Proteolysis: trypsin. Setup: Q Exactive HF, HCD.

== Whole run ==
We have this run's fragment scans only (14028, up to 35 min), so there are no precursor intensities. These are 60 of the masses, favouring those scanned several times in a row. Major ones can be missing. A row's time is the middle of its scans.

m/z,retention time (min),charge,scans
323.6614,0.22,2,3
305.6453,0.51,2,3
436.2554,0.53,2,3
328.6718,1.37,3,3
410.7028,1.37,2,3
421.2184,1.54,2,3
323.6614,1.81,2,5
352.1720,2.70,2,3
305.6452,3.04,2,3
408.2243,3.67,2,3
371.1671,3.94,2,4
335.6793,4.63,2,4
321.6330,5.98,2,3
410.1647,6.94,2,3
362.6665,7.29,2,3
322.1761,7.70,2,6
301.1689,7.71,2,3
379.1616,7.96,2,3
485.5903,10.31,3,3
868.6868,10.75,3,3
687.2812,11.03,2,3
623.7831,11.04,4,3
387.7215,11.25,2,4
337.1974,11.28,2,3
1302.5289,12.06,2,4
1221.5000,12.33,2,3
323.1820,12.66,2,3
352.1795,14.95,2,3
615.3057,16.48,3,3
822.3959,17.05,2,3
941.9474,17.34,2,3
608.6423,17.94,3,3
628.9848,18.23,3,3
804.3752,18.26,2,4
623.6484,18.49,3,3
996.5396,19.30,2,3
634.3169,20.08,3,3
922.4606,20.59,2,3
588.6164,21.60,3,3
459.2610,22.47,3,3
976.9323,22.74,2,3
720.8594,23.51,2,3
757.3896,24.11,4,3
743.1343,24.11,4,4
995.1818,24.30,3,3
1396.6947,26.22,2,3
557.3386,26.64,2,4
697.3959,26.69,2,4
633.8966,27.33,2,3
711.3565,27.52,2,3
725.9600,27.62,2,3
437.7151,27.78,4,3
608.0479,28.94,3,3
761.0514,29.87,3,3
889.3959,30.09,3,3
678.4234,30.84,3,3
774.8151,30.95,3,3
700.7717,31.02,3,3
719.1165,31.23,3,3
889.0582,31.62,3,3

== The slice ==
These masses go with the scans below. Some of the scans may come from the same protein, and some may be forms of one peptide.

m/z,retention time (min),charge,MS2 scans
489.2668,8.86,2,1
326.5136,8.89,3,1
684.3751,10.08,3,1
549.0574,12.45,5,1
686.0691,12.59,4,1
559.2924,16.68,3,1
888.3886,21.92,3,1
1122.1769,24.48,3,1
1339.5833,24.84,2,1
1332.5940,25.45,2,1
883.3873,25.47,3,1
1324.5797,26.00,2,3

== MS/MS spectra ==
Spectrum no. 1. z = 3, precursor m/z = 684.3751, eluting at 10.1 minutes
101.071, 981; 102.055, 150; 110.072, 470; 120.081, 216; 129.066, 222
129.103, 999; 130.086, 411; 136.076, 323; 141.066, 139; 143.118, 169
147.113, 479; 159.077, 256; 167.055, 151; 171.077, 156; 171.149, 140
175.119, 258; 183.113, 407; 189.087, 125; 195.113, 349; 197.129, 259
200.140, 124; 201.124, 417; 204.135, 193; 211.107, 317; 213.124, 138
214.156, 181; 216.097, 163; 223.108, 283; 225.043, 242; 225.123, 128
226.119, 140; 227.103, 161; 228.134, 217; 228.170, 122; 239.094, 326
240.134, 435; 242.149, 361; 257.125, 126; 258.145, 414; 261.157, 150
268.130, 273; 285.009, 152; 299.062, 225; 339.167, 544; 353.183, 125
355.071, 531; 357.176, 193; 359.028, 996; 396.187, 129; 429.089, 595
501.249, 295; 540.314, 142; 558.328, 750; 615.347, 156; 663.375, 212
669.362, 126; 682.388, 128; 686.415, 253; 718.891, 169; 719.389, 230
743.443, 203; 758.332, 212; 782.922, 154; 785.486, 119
Suggested sequence: EVQLQQSGPE[Carbamidomethyl]LVKPGASVK - unlikely, 35%
Identified fragments: 147.113 y1 +K | 558.328 y6 | 686.415 y7 +K | 785.486 y8 +V | 663.375 y13(2+) | 357.176 b3 +EVQ | 129.103 y1-H2O | 130.086 y1-NH3 | 228.170 y2-H2O | 540.314 y6-H2O | 718.891 y14-NH3(2+) | 782.922 y15-NH3(2+) | 211.107 b2-H2O | 339.167 b3-H2O | 102.055 a1 | 201.124 a2 | 216.097 internal GAS | 226.119 internal PGA | 240.134 internal ASV-H2O | 258.145 internal ASV | 101.071 imm Q | 719.389 y14-NH3(2+) isotope

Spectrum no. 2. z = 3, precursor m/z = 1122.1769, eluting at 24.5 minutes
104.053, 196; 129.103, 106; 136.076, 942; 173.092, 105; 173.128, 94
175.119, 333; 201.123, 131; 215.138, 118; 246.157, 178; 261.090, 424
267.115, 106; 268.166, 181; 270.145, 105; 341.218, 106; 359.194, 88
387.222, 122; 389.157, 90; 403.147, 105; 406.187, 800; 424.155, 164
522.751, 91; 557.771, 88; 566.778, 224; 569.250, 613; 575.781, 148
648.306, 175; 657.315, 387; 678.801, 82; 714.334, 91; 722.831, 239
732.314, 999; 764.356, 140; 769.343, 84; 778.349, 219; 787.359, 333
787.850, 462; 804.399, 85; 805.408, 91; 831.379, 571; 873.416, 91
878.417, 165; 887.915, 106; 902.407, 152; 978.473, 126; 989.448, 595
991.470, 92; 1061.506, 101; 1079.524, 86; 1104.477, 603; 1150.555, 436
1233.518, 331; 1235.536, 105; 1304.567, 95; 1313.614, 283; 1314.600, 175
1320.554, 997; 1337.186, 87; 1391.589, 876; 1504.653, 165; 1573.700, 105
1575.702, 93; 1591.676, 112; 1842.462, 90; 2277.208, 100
Suggested sequence: ATLTADKSSSTAYM[Oxidation]Q[Deamidated]LSSLASEDSAVYYC[Carbamidomethyl]AR - confident, 98%
Identified fragments: 175.119 y1 +R | 246.157 y2 +A | 406.187 y3 +C[Carbamidomethyl] | 569.250 y4 +Y | 732.314 y5 +Y | 831.379 y6 +V | 902.407 y7 +A | 989.448 y8 +S | 1104.477 y9 +D | 1233.518 y10 +E | 1320.554 y11 +S | 1391.589 y12 +A | 1504.653 y13 +L | 173.092 b2 +AT | 387.222 b4 +LT | 722.831 b14(2+) | 1573.700 b15 +Q[Deamidated] | 787.359 b15(2+) | 389.157 y3-NH3 | 787.850 y14-NH3(2+) | 268.166 b3-H2O | 778.349 b15-H2O(2+) | 878.417 b17-H2O(2+) | 978.473 b19-H2O(2+) | 173.128 internal LS-CO | 201.123 internal LS | 215.138 internal TL | 359.194 internal SSLA | 403.147 internal ASED | 104.053 imm M | 136.076 imm Y

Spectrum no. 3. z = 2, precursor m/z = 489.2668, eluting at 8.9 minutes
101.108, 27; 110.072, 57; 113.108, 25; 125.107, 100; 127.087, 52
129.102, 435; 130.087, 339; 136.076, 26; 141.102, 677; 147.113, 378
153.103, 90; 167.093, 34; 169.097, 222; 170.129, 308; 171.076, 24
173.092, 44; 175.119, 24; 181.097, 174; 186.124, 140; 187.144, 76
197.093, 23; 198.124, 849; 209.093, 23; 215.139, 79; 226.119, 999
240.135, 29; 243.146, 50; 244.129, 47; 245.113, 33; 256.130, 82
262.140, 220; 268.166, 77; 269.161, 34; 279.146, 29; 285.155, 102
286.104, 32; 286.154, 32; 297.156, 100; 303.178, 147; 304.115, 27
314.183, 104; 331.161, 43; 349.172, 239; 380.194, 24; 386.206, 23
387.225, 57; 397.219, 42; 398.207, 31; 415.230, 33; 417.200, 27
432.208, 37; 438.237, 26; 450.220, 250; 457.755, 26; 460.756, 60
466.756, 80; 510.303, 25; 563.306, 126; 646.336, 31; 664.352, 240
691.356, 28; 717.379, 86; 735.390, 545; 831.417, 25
Suggested sequence: [Carbamidomethyl]-GKATLTSDK - possible, 50% or GK[Carbamidomethyl]ATLTSDK - unlikely, 25%
The site of the modification is ambiguous.
Identified fragments for the first candidate: 147.113 y1 +K | 262.140 y2 +D | 349.172 y3 +S | 450.220 y4 +T | 563.306 y5 +L | 664.352 y6 +T | 735.390 y7 +A | 243.146 b2 +[Carbamidomethyl]-GK | 314.183 b3 +A | 415.230 b4 +T | 831.417 b8 | 129.102 y1-H2O | 130.087 y1-NH3 | 244.129 y2-H2O | 245.113 y2-NH3 | 331.161 y3-H2O | 432.208 y4-H2O | 646.336 y6-H2O | 717.379 y7-H2O | 226.119 b2-NH3 | 297.156 b3-NH3 | 397.219 b4-H2O | 398.207 b4-NH3 | 510.303 b5-H2O | 173.092 internal AT | 187.144 internal TL-CO | 215.139 internal TL | 286.104 internal TSD-H2O | 304.115 internal TSD | 387.225 internal ATLT | 417.200 internal LTSD | 101.108 imm K

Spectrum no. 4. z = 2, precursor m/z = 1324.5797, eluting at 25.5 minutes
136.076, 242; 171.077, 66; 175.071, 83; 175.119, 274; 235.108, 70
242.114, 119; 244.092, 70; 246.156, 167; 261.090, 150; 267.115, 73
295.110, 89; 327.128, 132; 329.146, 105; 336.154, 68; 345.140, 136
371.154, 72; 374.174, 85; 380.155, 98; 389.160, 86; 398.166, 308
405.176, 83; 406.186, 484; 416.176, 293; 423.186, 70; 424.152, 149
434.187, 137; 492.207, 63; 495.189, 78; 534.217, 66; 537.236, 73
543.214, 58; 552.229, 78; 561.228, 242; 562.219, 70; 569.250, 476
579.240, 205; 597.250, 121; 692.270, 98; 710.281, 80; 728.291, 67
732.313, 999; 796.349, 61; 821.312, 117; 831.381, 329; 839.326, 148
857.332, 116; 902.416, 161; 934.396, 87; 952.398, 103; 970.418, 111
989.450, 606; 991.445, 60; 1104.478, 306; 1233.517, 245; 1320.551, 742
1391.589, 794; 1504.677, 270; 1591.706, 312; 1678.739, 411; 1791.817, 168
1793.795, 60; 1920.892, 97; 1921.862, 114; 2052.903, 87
Relative to scan 2, the neutral mass is about 716.36 Da lighter. Shared peaks include that scan's y6, y7, y8, y9, y10, y11, y12 and y13. Moved by the same mass: scan 2's b15 to 857.332 (b8 here).
Suggested sequence: SSSTAYMQ[Deamidated]LSSLASEDSAVYYC[Carbamidomethyl]AR - confident, 99%
Identified fragments: 175.119 y1 +R | 246.156 y2 +A | 406.186 y3 +C[Carbamidomethyl] | 569.250 y4 +Y | 732.313 y5 +Y | 831.381 y6 +V | 902.416 y7 +A | 989.450 y8 +S | 1104.478 y9 +D | 1233.517 y10 +E | 1320.551 y11 +S | 1391.589 y12 +A | 1504.677 y13 +L | 1591.706 y14 +S | 796.349 y14(2+) | 1678.739 y15 +S | 1791.817 y16 +L | 175.071 b2 +SS | 434.187 b5 +STA | 597.250 b6 +Y | 728.291 b7 +M | 857.332 b8 +Q[Deamidated] | 970.418 b9 +L | 389.160 y3-NH3 | 552.229 y4-NH3 | 244.092 b3-H2O | 345.140 b4-H2O | 416.176 b5-H2O | 579.240 b6-H2O | 710.281 b7-H2O | 839.326 b8-H2O | 952.398 b9-H2O | 235.108 internal AY | 261.090 internal MQ[Deamidated] | 267.115 internal YM-CO | 295.110 internal YM | 336.154 internal TAY | 374.174 internal MQ[Deamidated]L | 423.186 internal STAY | 424.152 internal YMQ[Deamidated] | 495.189 internal AYMQ[Deamidated] | 537.236 internal YMQ[Deamidated]L | 136.076 imm Y

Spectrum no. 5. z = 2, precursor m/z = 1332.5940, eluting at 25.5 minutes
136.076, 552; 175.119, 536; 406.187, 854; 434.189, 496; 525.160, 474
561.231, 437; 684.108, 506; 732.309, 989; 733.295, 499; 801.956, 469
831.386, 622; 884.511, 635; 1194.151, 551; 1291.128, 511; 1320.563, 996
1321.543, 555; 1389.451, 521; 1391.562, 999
Suggested sequence: SSSTAYM[Oxidation]QLSSLASEDSAVYYC[Carbamidomethyl]AR as its M+1 isotope - likely, 75%
Identified fragments: 175.119 y1 +R | 406.187 y3 +C[Carbamidomethyl]A | 732.309 y5 +YY | 831.386 y6 +V | 1320.563 y11 | 1391.562 y12 +A | 434.189 b5 | 136.076 imm Y

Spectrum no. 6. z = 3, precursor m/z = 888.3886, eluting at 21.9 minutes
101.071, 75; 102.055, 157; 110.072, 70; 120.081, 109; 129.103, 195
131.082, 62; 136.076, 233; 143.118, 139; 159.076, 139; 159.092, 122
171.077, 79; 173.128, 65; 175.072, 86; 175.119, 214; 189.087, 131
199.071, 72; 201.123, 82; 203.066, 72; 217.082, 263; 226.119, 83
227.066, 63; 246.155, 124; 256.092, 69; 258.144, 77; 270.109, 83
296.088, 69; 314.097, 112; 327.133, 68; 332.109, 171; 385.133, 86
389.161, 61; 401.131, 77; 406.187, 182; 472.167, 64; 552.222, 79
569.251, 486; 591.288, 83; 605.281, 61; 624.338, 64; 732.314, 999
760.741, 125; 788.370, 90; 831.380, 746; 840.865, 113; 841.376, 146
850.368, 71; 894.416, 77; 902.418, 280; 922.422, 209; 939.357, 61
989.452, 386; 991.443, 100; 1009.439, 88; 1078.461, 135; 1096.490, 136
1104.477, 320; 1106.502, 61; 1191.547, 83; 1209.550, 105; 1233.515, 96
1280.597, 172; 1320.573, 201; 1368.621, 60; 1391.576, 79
Compared with scan 4, the neutral mass is about 15.00 Da heavier. Shared peaks include that scan's y3, y4, y5, y6, y7, y8, y9 and y10.
Suggested sequence: SSSTAYM[Oxidation]QLSSLASEDSAVYYC[Carbamidomethyl]AR - confident, 99%
Identified fragments: 175.119 y1 +R | 246.155 y2 +A | 406.187 y3 +C[Carbamidomethyl] | 569.251 y4 +Y | 732.314 y5 +Y | 831.380 y6 +V | 902.418 y7 +A | 989.452 y8 +S | 1104.477 y9 +D | 1233.515 y10 +E | 175.072 b2 +SS | 389.161 y3-NH3 | 552.222 y4-NH3 | 131.082 internal AS-CO | 159.076 internal AS | 171.077 internal ST-H2O | 173.128 internal LS-CO | 189.087 internal ST | 199.071 internal SE-H2O | 201.123 internal LS | 203.066 internal DS | 217.082 internal SE | 258.144 internal SAV | 314.097 internal SED-H2O | 327.133 internal YY | 332.109 internal SED | 101.071 imm Q | 102.055 imm E | 136.076 imm Y

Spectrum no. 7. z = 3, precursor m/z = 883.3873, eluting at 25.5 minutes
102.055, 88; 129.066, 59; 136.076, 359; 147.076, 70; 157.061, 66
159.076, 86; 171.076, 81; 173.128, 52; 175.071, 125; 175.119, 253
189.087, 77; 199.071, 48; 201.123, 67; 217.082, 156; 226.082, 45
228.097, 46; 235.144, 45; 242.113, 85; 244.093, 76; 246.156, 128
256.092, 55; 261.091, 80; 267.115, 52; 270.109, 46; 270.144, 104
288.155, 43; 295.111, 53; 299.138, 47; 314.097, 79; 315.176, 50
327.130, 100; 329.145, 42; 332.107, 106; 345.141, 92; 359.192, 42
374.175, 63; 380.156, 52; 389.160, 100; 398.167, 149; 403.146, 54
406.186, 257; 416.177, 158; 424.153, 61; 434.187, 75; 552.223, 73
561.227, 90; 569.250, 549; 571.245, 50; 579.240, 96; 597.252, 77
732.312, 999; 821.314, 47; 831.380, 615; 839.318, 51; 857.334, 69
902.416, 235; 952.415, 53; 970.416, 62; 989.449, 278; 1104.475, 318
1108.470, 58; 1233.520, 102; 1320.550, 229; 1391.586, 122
Same neutral mass as scan 4, at another charge and at about the same time. Recurring here: scan 4's y5, y6, y7, y8, y9, y10, y11 and y12.
Suggested sequence: SSSTAYMQ[Deamidated]LSSLASEDSAVYYC[Carbamidomethyl]AR - probable, 90%
Identified fragments: 175.119 y1 +R | 246.156 y2 +A | 406.186 y3 +C[Carbamidomethyl] | 569.250 y4 +Y | 732.312 y5 +Y | 831.380 y6 +V | 902.416 y7 +A | 989.449 y8 +S | 1104.475 y9 +D | 1233.520 y10 +E | 1320.550 y11 +S | 1391.586 y12 +A | 175.071 b2 +SS | 434.187 b5 +STA | 597.252 b6 +Y | 857.334 b8 +MQ[Deamidated] | 970.416 b9 +L | 389.160 y3-NH3 | 552.223 y4-NH3 | 157.061 b2-H2O | 244.093 b3-H2O | 345.141 b4-H2O | 416.177 b5-H2O | 579.240 b6-H2O | 839.318 b8-H2O | 952.415 b9-H2O | 147.076 a2 | 159.076 internal AS | 171.076 internal ST-H2O | 173.128 internal LS-CO | 189.087 internal ST | 199.071 internal SE-H2O | 201.123 internal LS | 217.082 internal SE | 261.091 internal MQ[Deamidated] | 267.115 internal YM-CO | 270.144 internal LSS-H2O | 288.155 internal LSS | 295.111 internal YM | 314.097 internal SED-H2O | 332.107 internal SED | 359.192 internal SSLA | 374.175 internal MQ[Deamidated]L | 403.146 internal ASED | 424.153 internal YMQ[Deamidated] | 102.055 imm E | 136.076 imm Y

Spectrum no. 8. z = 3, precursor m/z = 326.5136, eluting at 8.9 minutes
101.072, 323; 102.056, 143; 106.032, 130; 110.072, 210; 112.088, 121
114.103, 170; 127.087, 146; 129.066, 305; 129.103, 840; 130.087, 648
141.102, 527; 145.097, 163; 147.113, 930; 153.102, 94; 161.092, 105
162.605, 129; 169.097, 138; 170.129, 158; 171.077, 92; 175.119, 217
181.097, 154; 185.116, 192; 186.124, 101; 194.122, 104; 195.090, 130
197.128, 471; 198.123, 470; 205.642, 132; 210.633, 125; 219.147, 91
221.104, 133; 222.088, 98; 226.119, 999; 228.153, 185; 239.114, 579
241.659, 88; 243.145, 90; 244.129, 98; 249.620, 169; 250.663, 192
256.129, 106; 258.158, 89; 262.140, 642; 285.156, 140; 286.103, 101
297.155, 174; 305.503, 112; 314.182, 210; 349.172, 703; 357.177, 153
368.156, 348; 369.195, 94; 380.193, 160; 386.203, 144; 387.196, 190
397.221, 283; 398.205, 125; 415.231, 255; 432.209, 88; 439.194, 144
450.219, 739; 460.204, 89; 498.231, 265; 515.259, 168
Suggested sequence: [Carbamidomethyl]-GKATLTSDK - likely, 65% or GK[Carbamidomethyl]ATLTSDK - unlikely, 10%
The site of the modification is ambiguous.
Identified fragments for the first candidate: 147.113 y1 +K | 262.140 y2 +D | 349.172 y3 +S | 450.219 y4 +T | 243.145 b2 +[Carbamidomethyl]-GK | 314.182 b3 +A | 415.231 b4 +T | 129.103 y1-H2O | 130.087 y1-NH3 | 244.129 y2-H2O | 432.209 y4-H2O | 226.119 b2-NH3 | 297.155 b3-NH3 | 397.221 b4-H2O | 398.205 b4-NH3

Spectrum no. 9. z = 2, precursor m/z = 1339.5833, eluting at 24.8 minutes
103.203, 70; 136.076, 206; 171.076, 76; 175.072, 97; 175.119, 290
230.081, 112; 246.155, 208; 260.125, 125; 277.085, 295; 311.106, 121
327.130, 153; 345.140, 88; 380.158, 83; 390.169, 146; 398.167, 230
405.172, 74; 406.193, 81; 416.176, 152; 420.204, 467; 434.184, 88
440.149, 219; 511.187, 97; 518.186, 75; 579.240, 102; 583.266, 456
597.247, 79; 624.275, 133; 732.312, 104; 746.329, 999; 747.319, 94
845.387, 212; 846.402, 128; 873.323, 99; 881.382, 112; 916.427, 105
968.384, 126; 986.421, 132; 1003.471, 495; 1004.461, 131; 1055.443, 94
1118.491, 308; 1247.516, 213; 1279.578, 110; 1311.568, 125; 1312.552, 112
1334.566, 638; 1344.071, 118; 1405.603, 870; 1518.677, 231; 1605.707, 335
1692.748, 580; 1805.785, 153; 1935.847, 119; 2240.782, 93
Suggested sequence: SSSTAYMDLSSLTSEDSAVYYC[Propionamide]AR - probable, 90%
Identified fragments: 175.119 y1 +R | 246.155 y2 +A | 420.204 y3 +C[Propionamide] | 583.266 y4 +Y | 746.329 y5 +Y | 845.387 y6 +V | 916.427 y7 +A | 1003.471 y8 +S | 1118.491 y9 +D | 1247.516 y10 +E | 1334.566 y11 +S | 175.072 b2 +SS | 434.184 b5 +STA | 597.247 b6 +Y | 986.421 y8-NH3 | 345.140 b4-H2O | 416.176 b5-H2O | 579.240 b6-H2O | 406.193 a5 | 260.125 internal STA | 136.076 imm Y

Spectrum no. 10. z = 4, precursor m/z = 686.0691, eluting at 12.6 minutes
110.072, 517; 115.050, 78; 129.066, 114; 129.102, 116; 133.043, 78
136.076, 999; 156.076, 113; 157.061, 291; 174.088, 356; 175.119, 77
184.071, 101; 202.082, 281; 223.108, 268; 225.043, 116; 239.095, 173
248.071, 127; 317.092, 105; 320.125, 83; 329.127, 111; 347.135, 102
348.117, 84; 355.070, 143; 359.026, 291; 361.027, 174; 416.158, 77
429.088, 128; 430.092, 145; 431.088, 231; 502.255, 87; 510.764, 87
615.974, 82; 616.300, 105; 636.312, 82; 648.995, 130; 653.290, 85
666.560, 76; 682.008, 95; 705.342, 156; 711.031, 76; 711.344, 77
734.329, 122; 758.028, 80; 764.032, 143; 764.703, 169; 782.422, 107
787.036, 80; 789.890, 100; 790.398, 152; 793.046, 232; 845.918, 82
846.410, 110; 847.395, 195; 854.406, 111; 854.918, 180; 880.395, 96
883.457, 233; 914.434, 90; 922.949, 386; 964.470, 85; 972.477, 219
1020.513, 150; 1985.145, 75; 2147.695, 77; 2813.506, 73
Suggested sequence: NSYSC[Carbamidomethyl]SVVHEGLHNHHTTK[Carbamidomethyl]SFSR - likely, 70%
Identified fragments: 175.119 y1 +R | 782.422 y6 | 883.457 y7 +T | 1020.513 y8 +H | 510.764 y8(2+) | 636.312 y10(2+) +NH | 789.890 y13(2+) +GLH | 854.406 y14(2+) +E | 922.949 y15(2+) +H | 972.477 y16(2+) +V | 764.032 y19(3+) +C[Carbamidomethyl]SV | 793.046 y20(3+) +S | 847.395 y21(3+) +Y | 202.082 b2 +NS | 502.255 y8-NH3(2+) | 845.918 y14-NH3(2+) | 914.434 y15-NH3(2+) | 184.071 b2-H2O | 347.135 b3-H2O | 348.117 b3-NH3 | 174.088 a2 | 248.071 internal SC[Carbamidomethyl] | 110.072 imm H | 133.043 imm C(cam) | 136.076 imm Y | 790.398 y13(2+) isotope

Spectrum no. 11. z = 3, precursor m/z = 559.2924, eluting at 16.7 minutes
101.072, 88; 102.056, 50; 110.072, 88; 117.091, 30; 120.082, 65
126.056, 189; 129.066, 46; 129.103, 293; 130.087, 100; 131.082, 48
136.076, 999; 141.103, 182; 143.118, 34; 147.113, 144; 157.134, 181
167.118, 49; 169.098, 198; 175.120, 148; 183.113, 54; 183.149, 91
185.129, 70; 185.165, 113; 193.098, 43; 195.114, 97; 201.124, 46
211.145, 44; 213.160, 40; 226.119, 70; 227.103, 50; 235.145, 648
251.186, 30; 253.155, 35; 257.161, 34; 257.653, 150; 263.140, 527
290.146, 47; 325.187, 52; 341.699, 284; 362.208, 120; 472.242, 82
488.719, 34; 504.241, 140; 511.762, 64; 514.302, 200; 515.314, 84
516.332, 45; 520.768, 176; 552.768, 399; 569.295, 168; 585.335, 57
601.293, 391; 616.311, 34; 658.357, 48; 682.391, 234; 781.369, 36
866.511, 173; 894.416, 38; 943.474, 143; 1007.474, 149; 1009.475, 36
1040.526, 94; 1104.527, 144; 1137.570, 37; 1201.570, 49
Suggested sequence: VYVLPPPEEEM[Oxidation]TKK - confident, 98%
Identified fragments: 147.113 y1 +K | 1007.474 y8 | 504.241 y8(2+) | 1104.527 y9 +P | 552.768 y9(2+) | 1201.570 y10 +P | 601.293 y10(2+) | 263.140 b2 +VY | 362.208 b3 +V | 129.103 y1-H2O | 130.087 y1-NH3 | 943.474 y8-CH4SO | 472.242 y8-CH4SO(2+) | 1040.526 y9-CH4SO | 520.768 y9-CH4SO(2+) | 569.295 y10-CH4SO(2+) | 235.145 a2 | 167.118 internal PP-CO | 183.149 internal LP-CO | 185.165 internal VL-CO | 195.114 internal PP | 211.145 internal LP | 213.160 internal VL | 227.103 internal PE | 102.056 imm E | 136.076 imm Y

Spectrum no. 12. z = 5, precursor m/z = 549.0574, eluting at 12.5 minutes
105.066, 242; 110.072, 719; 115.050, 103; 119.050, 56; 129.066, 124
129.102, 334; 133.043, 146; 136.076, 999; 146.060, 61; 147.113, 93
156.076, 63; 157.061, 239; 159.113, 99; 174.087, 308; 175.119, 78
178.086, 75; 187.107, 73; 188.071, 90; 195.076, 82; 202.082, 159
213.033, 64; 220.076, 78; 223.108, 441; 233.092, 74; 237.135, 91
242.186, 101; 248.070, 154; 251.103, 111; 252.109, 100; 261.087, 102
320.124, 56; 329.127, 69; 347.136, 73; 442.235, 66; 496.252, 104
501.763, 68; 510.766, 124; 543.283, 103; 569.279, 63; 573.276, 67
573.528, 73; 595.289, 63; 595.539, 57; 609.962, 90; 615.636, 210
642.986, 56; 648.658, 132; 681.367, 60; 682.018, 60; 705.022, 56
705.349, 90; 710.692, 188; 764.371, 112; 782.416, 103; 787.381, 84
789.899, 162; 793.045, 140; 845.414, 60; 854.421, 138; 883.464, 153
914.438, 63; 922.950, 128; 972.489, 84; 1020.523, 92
Suggested sequence: NSYSC[Carbamidomethyl]SVVHEGLHNHHTTK[Carbamidomethyl]SFSR - probable, 90%
Identified fragments: 175.119 y1 +R | 496.252 y4 +SFS | 681.367 y5 +K[Carbamidomethyl] | 782.416 y6 +T | 883.464 y7 +T | 442.235 y7(2+) | 1020.523 y8 +H | 510.766 y8(2+) | 789.899 y13(2+) | 854.421 y14(2+) +E | 922.950 y15(2+) +H | 615.636 y15(3+) | 972.489 y16(2+) +V | 648.658 y16(3+) | 710.692 y18(3+) +SV | 793.045 y20(3+) +SC[Carbamidomethyl] | 202.082 b2 +NS | 501.763 y8-H2O(2+) | 845.414 y14-H2O(2+) | 914.438 y15-NH3(2+) | 347.136 b3-H2O | 174.087 a2 | 159.113 internal SV-CO | 187.107 internal SV | 220.076 internal SC[Carbamidomethyl]-CO | 223.108 internal SY-CO | 233.092 internal SY-H2O | 237.135 internal VH | 248.070 internal SC[Carbamidomethyl] | 251.103 internal SY | 252.109 internal HN | 110.072 imm H | 133.043 imm C(cam) | 136.076 imm Y

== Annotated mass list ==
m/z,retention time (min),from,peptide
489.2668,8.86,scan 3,[Carbamidomethyl]-GKATLTSDK (uncertain)
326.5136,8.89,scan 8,[Carbamidomethyl]-GKATLTSDK (uncertain)
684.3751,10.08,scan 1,EVQLQQSGPE[Carbamidomethyl]LVKPGASVK (only a guess)
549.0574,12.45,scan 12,NSYSC[Carbamidomethyl]SVVHEGLHNHHTTK[Carbamidomethyl]SFSR
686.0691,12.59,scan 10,NSYSC[Carbamidomethyl]SVVHEGLHNHHTTK[Carbamidomethyl]SFSR (uncertain)
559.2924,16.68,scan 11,VYVLPPPEEEM[Oxidation]TKK
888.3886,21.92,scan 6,SSSTAYM[Oxidation]QLSSLASEDSAVYYC[Carbamidomethyl]AR
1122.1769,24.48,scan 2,ATLTADKSSSTAYM[Oxidation]Q[Deamidated]LSSLASEDSAVYYC[Carbamidomethyl]AR
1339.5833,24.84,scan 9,SSSTAYMDLSSLTSEDSAVYYC[Propionamide]AR
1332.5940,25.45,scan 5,SSSTAYM[Oxidation]QLSSLASEDSAVYYC[Carbamidomethyl]AR as its M+1 isotope (uncertain)
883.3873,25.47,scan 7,SSSTAYMQ[Deamidated]LSSLASEDSAVYYC[Carbamidomethyl]AR
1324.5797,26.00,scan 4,SSSTAYMQ[Deamidated]LSSLASEDSAVYYC[Carbamidomethyl]AR